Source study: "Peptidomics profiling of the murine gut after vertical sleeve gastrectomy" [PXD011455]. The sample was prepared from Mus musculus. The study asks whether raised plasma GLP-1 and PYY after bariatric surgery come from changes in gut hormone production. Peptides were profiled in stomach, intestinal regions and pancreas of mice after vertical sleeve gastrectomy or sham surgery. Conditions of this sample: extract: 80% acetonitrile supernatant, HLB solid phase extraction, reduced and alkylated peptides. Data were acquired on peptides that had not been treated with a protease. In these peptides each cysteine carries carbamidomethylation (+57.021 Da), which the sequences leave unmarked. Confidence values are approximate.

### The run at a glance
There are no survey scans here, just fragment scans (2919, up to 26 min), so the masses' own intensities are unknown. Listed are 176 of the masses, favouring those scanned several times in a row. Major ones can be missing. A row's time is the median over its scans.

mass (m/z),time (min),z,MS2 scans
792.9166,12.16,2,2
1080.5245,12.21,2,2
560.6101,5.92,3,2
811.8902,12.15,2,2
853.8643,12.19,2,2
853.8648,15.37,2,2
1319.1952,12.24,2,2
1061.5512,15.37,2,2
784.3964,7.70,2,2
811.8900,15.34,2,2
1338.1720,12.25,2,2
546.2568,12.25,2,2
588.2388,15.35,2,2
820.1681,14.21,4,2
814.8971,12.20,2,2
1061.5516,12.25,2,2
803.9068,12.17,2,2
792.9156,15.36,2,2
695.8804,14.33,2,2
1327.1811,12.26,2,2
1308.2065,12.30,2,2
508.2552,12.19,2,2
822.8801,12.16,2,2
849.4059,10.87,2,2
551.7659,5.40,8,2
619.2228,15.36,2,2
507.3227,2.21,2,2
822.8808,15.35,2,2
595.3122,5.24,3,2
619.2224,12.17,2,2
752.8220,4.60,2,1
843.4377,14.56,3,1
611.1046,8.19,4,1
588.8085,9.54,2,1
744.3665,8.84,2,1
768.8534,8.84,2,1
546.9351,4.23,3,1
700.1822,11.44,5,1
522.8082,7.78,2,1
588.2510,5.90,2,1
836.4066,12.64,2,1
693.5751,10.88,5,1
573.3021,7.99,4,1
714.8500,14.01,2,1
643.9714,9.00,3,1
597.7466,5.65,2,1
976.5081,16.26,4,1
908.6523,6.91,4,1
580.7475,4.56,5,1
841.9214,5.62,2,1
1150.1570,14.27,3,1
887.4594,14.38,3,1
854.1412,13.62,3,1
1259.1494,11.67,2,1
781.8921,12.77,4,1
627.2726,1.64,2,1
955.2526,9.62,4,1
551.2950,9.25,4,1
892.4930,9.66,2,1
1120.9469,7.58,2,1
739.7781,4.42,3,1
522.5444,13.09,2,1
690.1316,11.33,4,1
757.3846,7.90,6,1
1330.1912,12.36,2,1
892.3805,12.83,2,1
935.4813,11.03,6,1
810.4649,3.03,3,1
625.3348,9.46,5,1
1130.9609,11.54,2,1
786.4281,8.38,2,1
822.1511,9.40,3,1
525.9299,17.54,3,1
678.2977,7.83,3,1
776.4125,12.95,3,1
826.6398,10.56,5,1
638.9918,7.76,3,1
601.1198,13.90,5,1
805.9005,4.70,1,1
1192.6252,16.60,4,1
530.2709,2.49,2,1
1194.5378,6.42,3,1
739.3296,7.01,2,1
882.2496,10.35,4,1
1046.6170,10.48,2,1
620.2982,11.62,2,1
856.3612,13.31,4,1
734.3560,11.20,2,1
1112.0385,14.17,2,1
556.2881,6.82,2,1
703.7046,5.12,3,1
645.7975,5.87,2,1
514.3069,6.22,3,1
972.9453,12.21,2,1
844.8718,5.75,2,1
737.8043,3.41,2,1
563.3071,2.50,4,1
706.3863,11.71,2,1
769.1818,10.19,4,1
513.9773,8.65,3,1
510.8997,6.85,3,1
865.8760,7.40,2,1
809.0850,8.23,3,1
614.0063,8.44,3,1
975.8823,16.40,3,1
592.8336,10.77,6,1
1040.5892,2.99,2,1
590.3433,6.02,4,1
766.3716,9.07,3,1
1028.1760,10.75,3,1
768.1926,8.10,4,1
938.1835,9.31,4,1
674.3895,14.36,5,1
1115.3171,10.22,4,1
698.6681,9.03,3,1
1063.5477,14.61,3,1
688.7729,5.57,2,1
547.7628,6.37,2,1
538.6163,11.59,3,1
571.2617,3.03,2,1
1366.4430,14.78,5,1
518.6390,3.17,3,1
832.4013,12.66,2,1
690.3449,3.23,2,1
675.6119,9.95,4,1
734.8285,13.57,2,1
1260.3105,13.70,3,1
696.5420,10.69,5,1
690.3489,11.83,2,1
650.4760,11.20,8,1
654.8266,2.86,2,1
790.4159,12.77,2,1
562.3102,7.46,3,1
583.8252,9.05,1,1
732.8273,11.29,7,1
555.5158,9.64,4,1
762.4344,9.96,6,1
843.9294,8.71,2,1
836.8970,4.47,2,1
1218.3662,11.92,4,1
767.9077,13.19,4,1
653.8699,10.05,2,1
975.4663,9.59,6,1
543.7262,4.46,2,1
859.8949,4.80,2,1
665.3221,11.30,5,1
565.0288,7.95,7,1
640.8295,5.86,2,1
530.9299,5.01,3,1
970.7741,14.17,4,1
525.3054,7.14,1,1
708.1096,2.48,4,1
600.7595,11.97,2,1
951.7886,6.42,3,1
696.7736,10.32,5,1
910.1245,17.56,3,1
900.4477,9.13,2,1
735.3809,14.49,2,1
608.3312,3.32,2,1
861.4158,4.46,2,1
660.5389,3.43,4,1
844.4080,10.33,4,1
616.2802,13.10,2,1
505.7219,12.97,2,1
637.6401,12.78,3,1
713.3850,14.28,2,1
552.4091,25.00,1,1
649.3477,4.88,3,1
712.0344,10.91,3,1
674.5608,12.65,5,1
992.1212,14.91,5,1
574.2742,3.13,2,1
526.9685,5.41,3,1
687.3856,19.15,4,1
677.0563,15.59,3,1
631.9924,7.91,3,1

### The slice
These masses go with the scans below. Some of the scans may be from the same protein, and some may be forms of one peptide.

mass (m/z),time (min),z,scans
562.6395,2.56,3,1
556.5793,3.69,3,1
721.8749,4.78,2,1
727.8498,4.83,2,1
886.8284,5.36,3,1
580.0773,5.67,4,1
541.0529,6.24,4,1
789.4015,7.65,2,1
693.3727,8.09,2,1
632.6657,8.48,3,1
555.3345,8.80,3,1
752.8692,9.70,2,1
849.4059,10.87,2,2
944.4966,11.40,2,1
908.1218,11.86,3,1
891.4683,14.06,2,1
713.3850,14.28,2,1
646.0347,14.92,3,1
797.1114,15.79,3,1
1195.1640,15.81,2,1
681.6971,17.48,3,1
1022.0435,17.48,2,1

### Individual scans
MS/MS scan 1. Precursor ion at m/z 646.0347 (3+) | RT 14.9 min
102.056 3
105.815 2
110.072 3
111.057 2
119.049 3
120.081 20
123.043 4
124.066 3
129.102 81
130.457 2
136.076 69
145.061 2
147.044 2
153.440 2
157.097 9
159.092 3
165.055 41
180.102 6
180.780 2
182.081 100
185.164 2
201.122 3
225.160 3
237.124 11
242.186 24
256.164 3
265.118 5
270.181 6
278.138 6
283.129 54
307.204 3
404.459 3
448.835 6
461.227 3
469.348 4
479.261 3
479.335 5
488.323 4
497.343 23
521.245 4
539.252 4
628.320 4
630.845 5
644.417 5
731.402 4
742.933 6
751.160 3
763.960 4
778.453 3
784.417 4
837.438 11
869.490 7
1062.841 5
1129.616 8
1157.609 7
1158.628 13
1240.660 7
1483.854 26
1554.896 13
Peak identities: y1 = 182.081, y2 = 283.129, y7 = 837.438, b2 = 157.097, b3 = 270.181, b5 = 497.343, b6 = 644.417, b13 = 1483.854, b14 = 1554.896, y2-H2O = 265.118, b5-H2O = 479.335, b16-NH3(2+) = 869.490, a2 = 129.102, a3 = 242.186, a5 = 469.348, internal VT = 201.122, internal LKVF = 488.323, E immonium = 102.056, F immonium = 120.081, Y immonium = 136.076
Candidate: GVLKVFLENVIRDAVTY
Est. probability: 99%
Source protein: Histone H4 (H4c1, P62806)

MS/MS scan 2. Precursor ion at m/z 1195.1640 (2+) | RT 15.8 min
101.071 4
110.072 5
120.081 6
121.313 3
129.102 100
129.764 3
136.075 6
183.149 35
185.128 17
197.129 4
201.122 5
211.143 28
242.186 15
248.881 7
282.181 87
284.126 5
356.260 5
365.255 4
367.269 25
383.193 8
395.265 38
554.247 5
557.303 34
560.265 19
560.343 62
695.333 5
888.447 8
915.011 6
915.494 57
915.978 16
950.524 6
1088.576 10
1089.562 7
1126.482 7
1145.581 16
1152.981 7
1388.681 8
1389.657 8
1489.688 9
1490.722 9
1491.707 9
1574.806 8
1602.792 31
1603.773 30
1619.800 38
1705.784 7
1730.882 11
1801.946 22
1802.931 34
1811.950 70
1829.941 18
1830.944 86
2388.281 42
Peak identities: y5 = 560.343, b5 = 557.303, b8 = 888.447, b10 = 1088.576, b11 = 1145.581, b13 = 1388.681, b14 = 1489.688, b15 = 1602.792, b16 = 1730.882, b17 = 1829.941, b17(2+) = 915.494, b3-H2O = 284.126, b4-H2O = 383.193, b17-H2O = 1811.950, a15 = 1574.806, internal PLA = 282.181, internal PLAL = 395.265, F immonium = 120.081
Candidate: [Acetyl]-ASTVRPSFSLGNETLKVPLALF
Est. probability: 90%
Source protein: Xaa-Pro dipeptidase (Pepd, Q11136)

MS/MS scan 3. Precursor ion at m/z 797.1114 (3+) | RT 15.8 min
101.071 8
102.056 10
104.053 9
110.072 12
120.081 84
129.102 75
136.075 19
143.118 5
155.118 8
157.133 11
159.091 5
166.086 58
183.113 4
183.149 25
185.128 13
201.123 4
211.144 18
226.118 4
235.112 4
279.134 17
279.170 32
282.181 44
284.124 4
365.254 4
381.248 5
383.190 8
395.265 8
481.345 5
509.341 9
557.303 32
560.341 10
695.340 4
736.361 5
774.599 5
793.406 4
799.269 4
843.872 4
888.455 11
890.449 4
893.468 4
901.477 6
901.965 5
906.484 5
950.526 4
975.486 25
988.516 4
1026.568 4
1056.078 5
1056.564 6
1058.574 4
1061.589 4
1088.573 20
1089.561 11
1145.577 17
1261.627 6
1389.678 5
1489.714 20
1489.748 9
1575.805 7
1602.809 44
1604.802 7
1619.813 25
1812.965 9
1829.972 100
Same neutral mass as scan 2, at another charge and at about the same time. The peaks in common include scan 2's b5, b8, b10, b14, b15, b17 and y5.
Peak identities: y1 = 166.086, y2 = 279.170, y5 = 560.341, b5 = 557.303, b8 = 888.455, b9 = 975.486, b10 = 1088.573, b14 = 1489.714, b15 = 1602.809, b17 = 1829.972, b20(2+) = 1056.078, b3-H2O = 284.124, b4-H2O = 383.190, b14-H2O(2+) = 736.361, b17-H2O(2+) = 906.484, internal LA-CO = 157.133, internal TV-H2O = 183.113, internal PL-CO = 183.149, internal LA = 185.128, internal TV = 201.123, internal PL = 211.144, internal PLA = 282.181, internal VPLA = 381.248, internal PLAL = 395.265, E immonium = 102.056, F immonium = 120.081
Candidate: [Acetyl]-ASTVRPSFSLGNETLKVPLALF
Est. probability: 90%
Source protein: Xaa-Pro dipeptidase (Pepd, Q11136)

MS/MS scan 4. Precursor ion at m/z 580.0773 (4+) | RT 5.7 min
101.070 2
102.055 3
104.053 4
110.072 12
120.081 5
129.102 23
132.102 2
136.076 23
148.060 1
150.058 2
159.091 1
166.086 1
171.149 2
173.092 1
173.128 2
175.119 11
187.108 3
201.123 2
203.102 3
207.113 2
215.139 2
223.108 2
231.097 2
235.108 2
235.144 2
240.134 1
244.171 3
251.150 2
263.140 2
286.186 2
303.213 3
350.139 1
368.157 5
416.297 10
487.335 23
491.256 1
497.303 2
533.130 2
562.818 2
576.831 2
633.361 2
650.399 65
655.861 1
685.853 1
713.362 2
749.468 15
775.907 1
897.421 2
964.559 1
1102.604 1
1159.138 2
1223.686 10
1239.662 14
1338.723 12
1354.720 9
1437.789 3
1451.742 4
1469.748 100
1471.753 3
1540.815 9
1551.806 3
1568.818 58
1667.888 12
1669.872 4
Peak identities: y1 = 175.119, y2 = 303.213, y3 = 416.297, y4 = 487.335, y4(2+) = 244.171, y5 = 650.399, y6 = 749.468, b2 = 231.097, b3 = 368.157, b10(2+) = 576.831, b11 = 1223.686, b12 = 1354.720, b13 = 1469.748, b14 = 1568.818, b15 = 1667.888, y2-NH3 = 286.186, b13-H2O = 1451.742, b14-NH3 = 1551.806, b14-H2O(2+) = 775.907, a2 = 203.102, precursor(2+) = 1159.138, internal TA = 173.092, internal TV-CO = 173.128, internal TV = 201.123, internal YA-CO = 207.113, internal YA = 235.108, internal VY-CO = 235.144, internal VY = 263.140, E immonium = 102.055, M immonium = 104.053, H immonium = 110.072, Y immonium = 136.076
Candidate: TEHAKRKTVTAMDVVYALKR
Est. probability: 99%
Source protein: Histone H4 (H4c1, P62806)

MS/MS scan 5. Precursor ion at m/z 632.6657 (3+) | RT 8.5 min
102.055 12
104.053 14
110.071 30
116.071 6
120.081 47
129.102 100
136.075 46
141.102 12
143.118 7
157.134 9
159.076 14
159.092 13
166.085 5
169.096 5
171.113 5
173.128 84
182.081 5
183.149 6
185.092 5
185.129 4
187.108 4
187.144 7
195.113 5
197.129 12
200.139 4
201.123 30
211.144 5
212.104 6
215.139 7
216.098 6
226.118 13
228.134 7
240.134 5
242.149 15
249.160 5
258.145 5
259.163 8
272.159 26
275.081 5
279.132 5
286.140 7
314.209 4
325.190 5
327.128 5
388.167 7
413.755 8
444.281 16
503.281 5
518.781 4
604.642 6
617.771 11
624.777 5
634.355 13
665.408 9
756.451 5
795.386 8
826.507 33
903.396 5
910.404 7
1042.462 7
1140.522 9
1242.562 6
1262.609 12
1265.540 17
Peak identities: y4 = 503.281, y6 = 795.386, y9 = 1140.522, b2 = 201.123, b3 = 314.209, y1-H2O = 129.102, y2-H2O = 258.145, a2 = 173.128, E immonium = 102.055, M immonium = 104.053, Y immonium = 136.075
Candidate: SLITNKVVMDYENLEK
Est. probability: 90%
Source protein: Purine nucleoside phosphorylase (Pnp, P23492)

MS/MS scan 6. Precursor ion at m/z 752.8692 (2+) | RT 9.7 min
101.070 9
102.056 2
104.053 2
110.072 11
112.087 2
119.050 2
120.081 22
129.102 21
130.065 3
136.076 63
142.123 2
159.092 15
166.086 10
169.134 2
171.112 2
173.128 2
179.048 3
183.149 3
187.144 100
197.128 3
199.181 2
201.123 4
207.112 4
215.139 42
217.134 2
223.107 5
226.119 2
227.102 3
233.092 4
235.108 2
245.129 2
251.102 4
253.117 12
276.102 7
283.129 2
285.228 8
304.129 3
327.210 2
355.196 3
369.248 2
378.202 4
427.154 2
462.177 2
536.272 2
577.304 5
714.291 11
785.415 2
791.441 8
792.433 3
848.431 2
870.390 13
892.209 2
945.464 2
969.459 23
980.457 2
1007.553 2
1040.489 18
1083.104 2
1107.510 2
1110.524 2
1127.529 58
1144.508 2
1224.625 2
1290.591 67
Peak identities: y1 = 166.086, y2 = 253.117, y6 = 714.291, y7 = 870.390, y8 = 969.459, y9 = 1040.489, y10 = 1127.529, y11 = 1290.591, b2 = 215.139, b3 = 378.202, b5 = 536.272, b7 = 791.441, y2-H2O = 235.108, b2-H2O = 197.128, a2 = 187.144, internal AV = 171.112, internal PF-CO = 217.134, internal YS-CO = 223.107, internal YS-H2O = 233.092, internal PF = 245.129, internal YS = 251.102, internal PFGC = 462.177, R-NH3 immonium = 112.087, F immonium = 120.081, Y immonium = 136.076
Candidate: TLYSAVRPFGCSF
Est. probability: 99%
Source protein: Proteasome subunit alpha type-3 (Psma3, O70435)

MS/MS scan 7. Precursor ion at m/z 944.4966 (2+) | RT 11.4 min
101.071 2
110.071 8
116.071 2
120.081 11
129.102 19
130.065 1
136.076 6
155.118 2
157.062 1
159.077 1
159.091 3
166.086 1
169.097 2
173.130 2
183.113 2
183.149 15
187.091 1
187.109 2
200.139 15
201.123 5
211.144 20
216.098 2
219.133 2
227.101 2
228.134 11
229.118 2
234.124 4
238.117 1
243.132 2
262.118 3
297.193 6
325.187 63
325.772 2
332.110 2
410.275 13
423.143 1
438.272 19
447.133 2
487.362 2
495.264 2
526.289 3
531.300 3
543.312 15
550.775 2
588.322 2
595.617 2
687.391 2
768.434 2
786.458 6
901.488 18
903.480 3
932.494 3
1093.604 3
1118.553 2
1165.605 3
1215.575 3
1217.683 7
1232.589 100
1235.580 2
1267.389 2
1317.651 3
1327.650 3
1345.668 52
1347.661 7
Peak identities: y2 = 219.133, y5 = 543.312, b2 = 262.118, b4 = 531.300, b5 = 588.322, b6 = 687.391, b7 = 786.458, b8 = 901.488, b11 = 1232.589, b12 = 1345.668, y2-H2O = 201.123, y5-NH3 = 526.289, b10-NH3(2+) = 550.775, b12-H2O = 1327.650, a2 = 234.124, internal LP-CO = 183.149, internal LN-CO = 200.139, internal LP = 211.144, internal LN = 228.134, internal DL = 229.118, internal PLN = 325.187, internal DSE = 332.110, internal LPLN = 438.272, internal DSED = 447.133, F immonium = 120.081
Candidate: NFIRGVVDSEDLPLNIS
Est. probability: 99%
Source protein: Heat shock protein HSP 90-beta (Hsp90ab1, P11499) (or a close relative)

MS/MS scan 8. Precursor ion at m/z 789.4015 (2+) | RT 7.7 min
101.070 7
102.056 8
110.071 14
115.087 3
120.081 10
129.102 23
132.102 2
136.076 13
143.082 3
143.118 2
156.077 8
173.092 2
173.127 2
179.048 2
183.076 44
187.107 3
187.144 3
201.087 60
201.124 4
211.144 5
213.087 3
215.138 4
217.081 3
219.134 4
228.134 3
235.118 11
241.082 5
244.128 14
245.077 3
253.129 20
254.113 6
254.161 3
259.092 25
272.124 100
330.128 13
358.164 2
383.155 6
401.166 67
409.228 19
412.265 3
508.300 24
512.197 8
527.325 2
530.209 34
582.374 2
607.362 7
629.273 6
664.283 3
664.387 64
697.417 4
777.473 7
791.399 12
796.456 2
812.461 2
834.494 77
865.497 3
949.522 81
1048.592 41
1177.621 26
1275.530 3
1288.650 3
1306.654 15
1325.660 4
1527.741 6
Peak identities: y1 = 156.077, y2 = 253.129, y3 = 409.228, y4 = 508.300, y5 = 607.362, y6 = 664.387, y7 = 777.473, y8 = 834.494, y9 = 949.522, y10 = 1048.592, y11 = 1177.621, b2 = 201.087, b3 = 272.124, b4 = 401.166, b5 = 530.209, b6 = 629.273, b13 = 1325.660, y2-H2O = 235.118, y12-H2O = 1288.650, b2-H2O = 183.076, b3-H2O = 254.113, b4-H2O = 383.155, b5-H2O = 512.197, a1 = 102.056, a2 = 173.092, a3 = 244.128, internal AA-CO = 115.087, internal AA = 143.082, internal GLG = 228.134, internal EE-H2O = 241.082, internal RP = 254.161, internal EE = 259.092, internal AEE = 330.128, internal GVVR = 412.265, H immonium = 110.071
Candidate: [Acetyl]-SAAEEVDGLGVVRPH
Est. probability: 99%
Source protein: Ras GTPase-activating-like protein IQGAP1 (Iqgap1, Q9JKF1)

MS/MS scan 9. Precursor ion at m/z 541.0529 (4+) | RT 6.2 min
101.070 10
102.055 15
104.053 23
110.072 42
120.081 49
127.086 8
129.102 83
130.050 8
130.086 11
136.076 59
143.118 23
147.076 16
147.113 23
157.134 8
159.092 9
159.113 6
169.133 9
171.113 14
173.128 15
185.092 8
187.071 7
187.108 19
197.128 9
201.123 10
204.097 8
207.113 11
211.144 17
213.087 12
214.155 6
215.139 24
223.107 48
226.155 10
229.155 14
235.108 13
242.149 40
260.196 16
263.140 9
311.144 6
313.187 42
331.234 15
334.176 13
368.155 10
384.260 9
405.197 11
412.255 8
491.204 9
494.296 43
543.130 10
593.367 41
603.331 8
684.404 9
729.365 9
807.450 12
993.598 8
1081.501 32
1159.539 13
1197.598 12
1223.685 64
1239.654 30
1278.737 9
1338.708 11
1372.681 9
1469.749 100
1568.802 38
Compared with scan 4, the neutral mass is about 156.10 Da lighter. The peaks in common include scan 4's b3, b11, b13 and b14. Moved by the same mass: scan 4's y2 to 147.113 (y1 here), y3 to 260.196 (y2 here), y4 to 331.234 (y3 here), y5 to 494.296 (y4 here), y6 to 593.367 (y5 here).
Peak identities: y1 = 147.113, y2 = 260.196, y3 = 331.234, y4 = 494.296, y5 = 593.367, y7 = 807.450, b3 = 368.155, b11 = 1223.685, b13 = 1469.749, b14 = 1568.802, y1-H2O = 129.102, y1-NH3 = 130.086, b2-H2O = 213.087, internal VYA = 334.176, E immonium = 102.055, M immonium = 104.053, H immonium = 110.072, Y immonium = 136.076
Candidate: TEHAKRKTVTAMDVVYALK
Est. probability: 99%
Source protein: Histone H4 (H4c1, P62806)

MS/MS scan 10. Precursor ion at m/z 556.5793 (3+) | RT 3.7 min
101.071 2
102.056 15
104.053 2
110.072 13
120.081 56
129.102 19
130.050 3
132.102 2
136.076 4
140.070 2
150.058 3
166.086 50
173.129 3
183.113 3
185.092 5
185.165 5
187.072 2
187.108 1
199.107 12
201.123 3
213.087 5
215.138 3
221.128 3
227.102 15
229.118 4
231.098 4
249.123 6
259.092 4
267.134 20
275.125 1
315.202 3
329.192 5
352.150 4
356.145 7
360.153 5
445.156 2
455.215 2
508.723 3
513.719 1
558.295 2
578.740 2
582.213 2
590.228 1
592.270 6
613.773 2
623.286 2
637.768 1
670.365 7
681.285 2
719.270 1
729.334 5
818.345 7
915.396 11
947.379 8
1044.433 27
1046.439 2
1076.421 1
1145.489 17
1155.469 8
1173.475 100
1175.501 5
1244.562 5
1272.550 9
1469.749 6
Peak identities: y1 = 166.086, y2 = 267.134, b2 = 227.102, b3 = 356.145, b4 = 455.215, b5 = 592.270, b6 = 729.334, b8 = 915.396, b9 = 1044.433, b10 = 1173.475, b11 = 1272.550, y2-H2O = 249.123, b9-H2O(2+) = 513.719, b10-H2O = 1155.469, a2 = 199.107, a10 = 1145.489, a11 = 1244.562, internal GE = 187.072, internal EV-CO = 201.123, internal ET-H2O = 213.087, internal EV = 229.118, internal ET = 231.098, internal EE = 259.092, internal HH = 275.125, internal GEEE = 445.156, E immonium = 102.056, H immonium = 110.072, F immonium = 120.081
Candidate: PEEVHHGEEEVETF
Est. probability: 99%
Source protein: Heat shock protein HSP 90-beta (Hsp90ab1, P11499)

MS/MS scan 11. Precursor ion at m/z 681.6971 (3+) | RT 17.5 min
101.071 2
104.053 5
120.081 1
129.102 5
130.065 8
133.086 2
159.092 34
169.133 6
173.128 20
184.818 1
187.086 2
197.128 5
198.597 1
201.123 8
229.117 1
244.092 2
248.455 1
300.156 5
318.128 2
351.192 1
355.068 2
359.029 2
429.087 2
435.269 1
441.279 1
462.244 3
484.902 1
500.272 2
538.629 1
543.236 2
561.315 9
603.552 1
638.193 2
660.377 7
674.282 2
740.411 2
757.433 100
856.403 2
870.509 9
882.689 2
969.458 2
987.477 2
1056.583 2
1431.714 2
Peak identities: y3 = 462.244, y4 = 561.315, y5 = 660.377, y6 = 757.433, y7 = 870.509, y8 = 1056.583, b2 = 201.123, b5 = 500.272, b9 = 987.477, y1-H2O = 187.086, y6-NH3 = 740.411, b9-H2O = 969.458, a2 = 173.128, internal PV-CO = 169.133, internal PV = 197.128, internal LD = 229.117, internal DQ = 244.092, internal LDA = 300.156, internal MW = 318.128, Q immonium = 101.071, M immonium = 104.053, W immonium = 159.092
Candidate: TVLDAIDQMWLPVVRTW
Est. probability: 99%
Source protein: Phosphoglycerate mutase 1 (Pgam1, Q9DBJ1)

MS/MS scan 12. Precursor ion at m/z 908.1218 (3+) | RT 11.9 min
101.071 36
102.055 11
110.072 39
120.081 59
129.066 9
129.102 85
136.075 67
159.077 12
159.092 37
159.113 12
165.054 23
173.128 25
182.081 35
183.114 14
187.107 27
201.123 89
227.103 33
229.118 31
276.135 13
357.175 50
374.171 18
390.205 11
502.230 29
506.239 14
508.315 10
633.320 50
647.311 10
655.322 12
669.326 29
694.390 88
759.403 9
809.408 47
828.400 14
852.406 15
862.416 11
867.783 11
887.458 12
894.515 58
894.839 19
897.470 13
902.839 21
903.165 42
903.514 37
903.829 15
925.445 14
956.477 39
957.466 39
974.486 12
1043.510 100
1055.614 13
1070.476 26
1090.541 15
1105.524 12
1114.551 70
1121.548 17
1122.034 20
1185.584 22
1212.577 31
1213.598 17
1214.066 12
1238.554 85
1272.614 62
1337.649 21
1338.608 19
Peak identities: y1 = 182.081, y6 = 694.390, y7 = 809.408, y8 = 956.477, y9 = 1043.510, y10 = 1114.551, y11 = 1185.584, y12 = 1272.614, y20(2+) = 1090.541, b2 = 229.118, b3 = 357.175, b8 = 1070.476, b10 = 1238.554, b11 = 1337.649, b11(2+) = 669.326, b17(2+) = 957.466, b20(2+) = 1121.548, b22-H2O(2+) = 1212.577, a2 = 201.123, internal SA = 159.077, internal SV-CO = 159.113, internal SV = 187.107, Q immonium = 101.071, F immonium = 120.081, Y immonium = 136.075, W immonium = 159.092
Candidate: DIQWCPRNPAVLSAASFDGRISVY
Est. probability: 99%
Source protein: Protein transport protein Sec31A (Sec31a, Q3UPL0)

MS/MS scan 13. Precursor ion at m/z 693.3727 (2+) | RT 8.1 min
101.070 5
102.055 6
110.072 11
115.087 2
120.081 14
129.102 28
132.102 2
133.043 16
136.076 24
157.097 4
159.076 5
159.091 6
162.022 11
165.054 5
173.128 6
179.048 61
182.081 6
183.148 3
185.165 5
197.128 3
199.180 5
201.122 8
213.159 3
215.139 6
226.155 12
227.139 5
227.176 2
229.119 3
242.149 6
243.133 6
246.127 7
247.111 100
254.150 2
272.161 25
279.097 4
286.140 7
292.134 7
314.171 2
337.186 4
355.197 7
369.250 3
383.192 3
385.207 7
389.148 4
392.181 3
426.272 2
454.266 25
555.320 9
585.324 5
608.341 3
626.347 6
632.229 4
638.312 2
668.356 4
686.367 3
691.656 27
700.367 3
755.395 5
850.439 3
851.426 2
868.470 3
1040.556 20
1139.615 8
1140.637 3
Peak identities: y2 = 247.111, y6 = 700.367, b2 = 159.076, b3 = 272.161, b6 = 585.324, b7 = 686.367, b10 = 1040.556, b11 = 1139.615, b3-H2O = 254.150, b7-H2O = 668.356, internal LEA = 314.171, internal PKE-H2O = 337.186, internal PKE = 355.197, internal PKEV = 454.266, E immonium = 102.055
Candidate: SAILEATPKEVPM
Est. probability: 99%
Source protein: Ribosome-binding protein 1 (Rrbp1, Q99PL5)

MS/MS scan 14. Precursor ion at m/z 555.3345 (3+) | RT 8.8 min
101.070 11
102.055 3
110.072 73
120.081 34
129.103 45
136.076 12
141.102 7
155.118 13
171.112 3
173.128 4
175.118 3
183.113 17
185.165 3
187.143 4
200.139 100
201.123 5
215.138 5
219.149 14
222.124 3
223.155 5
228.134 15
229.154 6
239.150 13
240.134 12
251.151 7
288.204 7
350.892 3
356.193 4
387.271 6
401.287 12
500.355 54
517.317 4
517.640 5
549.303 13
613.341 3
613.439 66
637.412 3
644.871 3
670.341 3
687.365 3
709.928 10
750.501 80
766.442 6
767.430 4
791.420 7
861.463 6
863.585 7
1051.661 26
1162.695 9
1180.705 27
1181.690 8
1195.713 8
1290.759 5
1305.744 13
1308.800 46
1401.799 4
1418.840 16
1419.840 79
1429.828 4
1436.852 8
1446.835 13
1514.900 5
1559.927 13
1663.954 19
Peak identities: y2 = 288.204, y3 = 401.287, y4 = 500.355, y5 = 613.439, y6 = 750.501, y7 = 863.585, y9 = 1051.661, y10 = 1180.705, y11 = 1308.800, y12 = 1436.852, y13(3+) = 517.317, b2 = 228.134, b3 = 356.193, y10-H2O = 1162.695, y12-H2O = 1418.840, y12-NH3 = 1419.840, y12-H2O(2+) = 709.928, a2 = 200.139, internal TL-CO = 187.143, internal TL = 215.138, internal LH-CO = 223.155, internal LH = 251.151, Q immonium = 101.070, E immonium = 102.055, H immonium = 110.072
Candidate: NIQKESTLHLVLRL
Est. probability: 99%
Source protein: Ubiquitin-ribosomal protein eS31 fusion protein (Rps27a, P62983) (or a close relative)

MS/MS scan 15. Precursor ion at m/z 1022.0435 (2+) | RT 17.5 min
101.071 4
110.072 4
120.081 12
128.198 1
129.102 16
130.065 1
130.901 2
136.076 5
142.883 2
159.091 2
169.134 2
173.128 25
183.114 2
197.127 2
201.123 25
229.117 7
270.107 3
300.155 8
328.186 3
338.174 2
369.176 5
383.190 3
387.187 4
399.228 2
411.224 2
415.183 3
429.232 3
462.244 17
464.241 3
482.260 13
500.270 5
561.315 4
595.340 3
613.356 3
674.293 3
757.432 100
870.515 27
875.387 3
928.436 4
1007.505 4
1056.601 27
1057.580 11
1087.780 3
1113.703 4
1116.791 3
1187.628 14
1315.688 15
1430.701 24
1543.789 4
The same neutral mass as scan 11, in a different charge state and at about the same time. Shared peaks include that scan's b2, b5, y3, y4, y6, y7 and y8.
Peak identities: y3 = 462.244, y4 = 561.315, y6 = 757.432, y7 = 870.515, y8 = 1056.601, y9 = 1187.628, y10 = 1315.688, y11 = 1430.701, y12 = 1543.789, b2 = 201.123, b4 = 429.232, b5 = 500.270, b6 = 613.356, b2-H2O = 183.114, b4-H2O = 411.224, b5-H2O = 482.260, b6-H2O = 595.340, a2 = 173.128, internal PV-CO = 169.134, internal PV = 197.127, internal LD = 229.117, internal LDA = 300.155, internal VLD = 328.186, internal DAID = 415.183, Q immonium = 101.071, W immonium = 159.091
Candidate: TVLDAIDQMWLPVVRTW
Est. probability: 99%
Source protein: Phosphoglycerate mutase 1 (Pgam1, Q9DBJ1)

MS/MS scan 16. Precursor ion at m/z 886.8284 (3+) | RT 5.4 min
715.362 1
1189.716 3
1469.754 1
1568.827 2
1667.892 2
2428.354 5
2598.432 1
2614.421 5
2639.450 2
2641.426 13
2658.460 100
Compared with scan 4, this peptide measures about 341.18 Da heavier. Shared peaks include scan 4's b13, b14 and b15.
Peak identities: y10 = 1189.716, y21 = 2428.354, b13 = 1469.754, b14 = 1568.827, b15 = 1667.892, precursor = 2658.460
Candidate: TEHAKRKTVTAMDVVYALKRQGR
Est. probability: 60%
Source protein: Histone H4 (H4c1, P62806), if the peptide is right

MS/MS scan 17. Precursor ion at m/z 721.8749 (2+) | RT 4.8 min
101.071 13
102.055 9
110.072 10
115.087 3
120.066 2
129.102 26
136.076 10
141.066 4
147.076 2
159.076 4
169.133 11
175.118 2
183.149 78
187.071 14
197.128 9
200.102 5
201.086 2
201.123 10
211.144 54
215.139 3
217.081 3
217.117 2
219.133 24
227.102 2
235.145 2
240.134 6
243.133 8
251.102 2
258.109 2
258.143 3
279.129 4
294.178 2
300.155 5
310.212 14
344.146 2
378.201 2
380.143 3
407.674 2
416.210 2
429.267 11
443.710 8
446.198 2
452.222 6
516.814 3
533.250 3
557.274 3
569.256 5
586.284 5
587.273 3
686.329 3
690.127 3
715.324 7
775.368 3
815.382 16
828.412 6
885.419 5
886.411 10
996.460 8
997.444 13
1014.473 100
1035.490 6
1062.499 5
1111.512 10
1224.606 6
Peak identities: y1 = 120.066, y2 = 219.133, y4 = 429.267, b2 = 187.071, b3 = 300.155, b6 = 686.329, b7 = 815.382, b8 = 886.411, b8(2+) = 443.710, b9 = 1014.473, b10 = 1111.512, b11 = 1224.606, y1-H2O = 102.055, y2-H2O = 201.123, b9-H2O = 996.460, b9-NH3 = 997.444, a2 = 159.076, internal PI-CO = 183.149, internal AQ = 200.102, internal EA = 201.086, internal PI = 211.144, internal EL-CO = 215.139, internal EK-H2O = 240.134, internal EL = 243.133, internal EK = 258.143, internal PIV = 310.212, Q immonium = 101.071
Candidate: GELEKEEAQPIVT
Est. probability: 99%
Source protein: Heterogeneous nuclear ribonucleoprotein U-like protein 2 (Hnrnpul2, Q00PI9)

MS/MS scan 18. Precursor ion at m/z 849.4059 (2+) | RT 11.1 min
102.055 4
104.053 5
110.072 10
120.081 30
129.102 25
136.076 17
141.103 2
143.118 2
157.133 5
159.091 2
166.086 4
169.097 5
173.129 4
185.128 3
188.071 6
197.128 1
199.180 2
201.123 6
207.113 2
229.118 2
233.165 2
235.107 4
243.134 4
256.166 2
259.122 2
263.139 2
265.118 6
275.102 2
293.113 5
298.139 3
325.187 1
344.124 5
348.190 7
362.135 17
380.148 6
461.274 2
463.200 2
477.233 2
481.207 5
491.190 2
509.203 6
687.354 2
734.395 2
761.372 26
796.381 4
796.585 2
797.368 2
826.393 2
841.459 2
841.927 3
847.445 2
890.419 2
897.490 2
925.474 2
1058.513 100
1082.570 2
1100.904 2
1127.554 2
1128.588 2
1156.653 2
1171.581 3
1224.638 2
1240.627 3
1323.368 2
Peak identities: y1 = 166.086, y2 = 263.139, y7 = 761.372, y8 = 890.419, y10 = 1058.513, y11 = 1171.581, b2 = 293.113, b3 = 380.148, b2-H2O = 275.102, b3-H2O = 362.135, b4-H2O = 509.203, a1 = 102.055, a2 = 265.118, internal PA-CO = 141.103, internal PA = 169.097, internal SF-CO = 207.113, internal SF = 235.107, internal PAE = 298.139, internal SFI = 348.190, M immonium = 104.053, F immonium = 120.081, Y immonium = 136.076
Candidate: EYSFIPAEPMGGRPF
Est. probability: 99%
Source protein: Translocon-associated protein subunit alpha (Ssr1, Q9CY50)

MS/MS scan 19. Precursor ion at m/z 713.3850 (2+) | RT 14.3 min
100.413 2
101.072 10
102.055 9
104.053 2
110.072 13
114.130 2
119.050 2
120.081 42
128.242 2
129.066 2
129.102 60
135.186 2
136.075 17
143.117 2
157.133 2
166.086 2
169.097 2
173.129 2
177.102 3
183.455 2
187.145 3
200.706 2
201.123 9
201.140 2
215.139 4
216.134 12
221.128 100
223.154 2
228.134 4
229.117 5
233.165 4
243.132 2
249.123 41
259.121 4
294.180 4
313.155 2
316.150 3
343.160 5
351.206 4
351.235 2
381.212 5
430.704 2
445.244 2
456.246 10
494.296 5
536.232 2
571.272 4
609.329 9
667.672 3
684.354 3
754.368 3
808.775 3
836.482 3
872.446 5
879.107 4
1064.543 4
Peak identities: y1 = 166.086, y2 = 294.180, y3 = 381.212, y4 = 494.296, y5 = 609.329, y9 = 1064.543, b2 = 249.123, a2 = 221.128, internal LS-CO = 173.129, internal LS = 201.123, internal SK = 216.134, internal LN = 228.134, internal LD = 229.117, internal DLS = 316.150, internal DLN = 343.160, internal LDLN = 456.246, F immonium = 120.081
Candidate: TFLDLNLDLSKF
Est. probability: 99%
Source protein: NADH dehydrogenase [ubiquinone] flavoprotein 3, mitochondrial (Ndufv3, Q8BK30)

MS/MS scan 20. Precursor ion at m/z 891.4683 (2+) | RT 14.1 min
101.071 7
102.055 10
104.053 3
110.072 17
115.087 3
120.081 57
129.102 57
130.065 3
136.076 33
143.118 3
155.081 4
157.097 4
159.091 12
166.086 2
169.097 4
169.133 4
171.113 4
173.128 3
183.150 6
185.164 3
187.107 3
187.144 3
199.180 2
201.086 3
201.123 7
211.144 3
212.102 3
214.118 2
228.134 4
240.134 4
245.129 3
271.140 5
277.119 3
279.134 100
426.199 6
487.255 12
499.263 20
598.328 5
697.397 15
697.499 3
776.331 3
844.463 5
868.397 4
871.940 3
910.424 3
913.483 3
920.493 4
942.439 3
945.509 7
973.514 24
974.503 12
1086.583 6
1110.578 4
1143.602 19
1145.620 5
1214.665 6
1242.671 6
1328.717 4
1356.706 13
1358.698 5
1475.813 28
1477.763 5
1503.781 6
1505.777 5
Peak identities: y2 = 279.134, y3 = 426.199, b4 = 499.263, b5 = 598.328, b6 = 697.397, b7 = 844.463, b8 = 973.514, b8(2+) = 487.255, b9 = 1086.583, b10 = 1143.602, b11 = 1242.671, b12 = 1356.706, b13 = 1503.781, a8 = 945.509, a12 = 1328.717, internal GV-CO = 129.102, internal LG-CO = 143.118, internal GV = 157.097, internal LG = 171.113, internal VN = 214.118, internal NI = 228.134, internal GVN = 271.140, E immonium = 102.055, F immonium = 120.081, Y immonium = 136.076
Candidate: RNIDVVFELGVNFPY
Est. probability: 99%
Source protein: Fatty acid-binding protein, intestinal (Fabp2, P55050)

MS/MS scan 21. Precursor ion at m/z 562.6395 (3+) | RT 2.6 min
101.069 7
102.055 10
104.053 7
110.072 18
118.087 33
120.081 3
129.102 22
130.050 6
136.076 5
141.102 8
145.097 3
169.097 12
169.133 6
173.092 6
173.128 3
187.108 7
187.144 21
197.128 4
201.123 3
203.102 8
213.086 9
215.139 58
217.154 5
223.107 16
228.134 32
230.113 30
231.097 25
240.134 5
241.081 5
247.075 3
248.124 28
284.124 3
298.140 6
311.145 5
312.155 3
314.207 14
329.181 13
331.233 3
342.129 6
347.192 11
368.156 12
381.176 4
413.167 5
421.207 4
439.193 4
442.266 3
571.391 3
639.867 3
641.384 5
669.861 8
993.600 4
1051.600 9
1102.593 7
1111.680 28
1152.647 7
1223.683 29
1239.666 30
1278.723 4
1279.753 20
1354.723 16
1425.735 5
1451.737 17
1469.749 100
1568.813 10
Against scan 9, this peptide measures about 475.29 Da lighter. The peaks in common include that scan's b3, b11, b13 and b14.
Peak identities: y1 = 118.087, y2 = 217.154, b2 = 231.097, b3 = 368.156, b4 = 439.193, b9 = 1051.600, b10 = 1152.647, b11 = 1223.683, b12 = 1354.723, b13 = 1469.749, b14 = 1568.813, y10-NH3 = 1102.593, b2-H2O = 213.086, b13-H2O = 1451.737, a2 = 203.102, E immonium = 102.055, M immonium = 104.053, H immonium = 110.072
Candidate: TEHAKRKTVTAMDVV
Est. probability: 99%
Source protein: Histone H4 (H4c1, P62806)

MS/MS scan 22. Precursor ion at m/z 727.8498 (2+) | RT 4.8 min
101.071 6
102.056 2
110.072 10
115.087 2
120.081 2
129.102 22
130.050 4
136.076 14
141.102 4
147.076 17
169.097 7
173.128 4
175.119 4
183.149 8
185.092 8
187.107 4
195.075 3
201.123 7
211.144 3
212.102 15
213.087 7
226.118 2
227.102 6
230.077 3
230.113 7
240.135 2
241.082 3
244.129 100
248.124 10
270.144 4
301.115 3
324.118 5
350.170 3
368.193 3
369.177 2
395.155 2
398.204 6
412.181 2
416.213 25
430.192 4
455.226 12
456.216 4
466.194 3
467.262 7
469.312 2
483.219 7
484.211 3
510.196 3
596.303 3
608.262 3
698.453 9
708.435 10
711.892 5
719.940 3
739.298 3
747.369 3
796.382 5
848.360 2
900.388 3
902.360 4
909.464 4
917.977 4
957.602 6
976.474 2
Peak identities: y1 = 147.076, y2 = 244.129, y4 = 455.226, b2 = 201.123, b4 = 430.192, y1-NH3 = 130.050, y2-H2O = 226.118, y2-NH3 = 227.102, b4-H2O = 412.181, b5-H2O = 483.219, b6-H2O = 596.303, a2 = 173.128, internal NDA = 301.115, Q immonium = 101.071
Candidate: SLNDALAGSGNPNPQ
Est. probability: 90%
Source protein: Galectin-3 (Lgals3, P16110)

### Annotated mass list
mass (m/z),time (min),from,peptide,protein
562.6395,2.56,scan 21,TEHAKRKTVTAMDVV,H4c1
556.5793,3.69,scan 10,PEEVHHGEEEVETF,Hsp90ab1
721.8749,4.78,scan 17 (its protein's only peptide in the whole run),GELEKEEAQPIVT,Hnrnpul2 (rests on one peptide)
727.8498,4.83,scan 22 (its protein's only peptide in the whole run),SLNDALAGSGNPNPQ,Lgals3 (rests on one peptide)
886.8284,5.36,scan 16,TEHAKRKTVTAMDVVYALKRQGR (uncertain),"H4c1, if the peptide is right"
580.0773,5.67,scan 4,TEHAKRKTVTAMDVVYALKR,H4c1
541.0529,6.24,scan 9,TEHAKRKTVTAMDVVYALK,H4c1
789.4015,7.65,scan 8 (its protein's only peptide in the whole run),[Acetyl]-SAAEEVDGLGVVRPH,Iqgap1 (rests on one peptide)
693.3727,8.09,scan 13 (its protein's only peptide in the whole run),SAILEATPKEVPM,Rrbp1 (rests on one peptide)
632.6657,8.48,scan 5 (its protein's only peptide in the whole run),SLITNKVVMDYENLEK,Pnp (rests on one peptide)
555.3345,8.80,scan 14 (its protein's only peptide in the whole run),NIQKESTLHLVLRL,Rps27a (or a close relative) (rests on one peptide)
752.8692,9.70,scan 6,TLYSAVRPFGCSF,Psma3
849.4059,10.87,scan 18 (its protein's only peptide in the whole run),EYSFIPAEPMGGRPF,Ssr1 (rests on one peptide)
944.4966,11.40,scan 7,NFIRGVVDSEDLPLNIS,Hsp90ab1 (or a close relative)
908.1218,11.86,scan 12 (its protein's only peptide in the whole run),DIQWCPRNPAVLSAASFDGRISVY,Sec31a (rests on one peptide)
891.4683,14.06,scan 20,RNIDVVFELGVNFPY,Fabp2
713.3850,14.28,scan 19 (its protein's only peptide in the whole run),TFLDLNLDLSKF,Ndufv3 (rests on one peptide)
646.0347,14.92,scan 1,GVLKVFLENVIRDAVTY,H4c1
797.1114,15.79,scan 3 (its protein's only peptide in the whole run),[Acetyl]-ASTVRPSFSLGNETLKVPLALF,Pepd (rests on one peptide)
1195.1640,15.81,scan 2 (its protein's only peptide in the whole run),[Acetyl]-ASTVRPSFSLGNETLKVPLALF,Pepd (rests on one peptide)
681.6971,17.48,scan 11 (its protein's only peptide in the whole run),TVLDAIDQMWLPVVRTW,Pgam1 (rests on one peptide)
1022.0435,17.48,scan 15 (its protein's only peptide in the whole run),TVLDAIDQMWLPVVRTW,Pgam1 (rests on one peptide)

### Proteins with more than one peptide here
- Scans 1, 4, 9 and 21: 4 peptides of Histone H4 (H4c1, P62806). These scans cover residues 57-93 of its 103 residues. Scan 16 may belong here too.
- Scans 7 and 10: 2 peptides of Heat shock protein HSP 90-beta (Hsp90ab1, P11499). These scans cover residues 2-15 and 375-391 of its 724 residues. 1 of the peptides could also come from a close relative.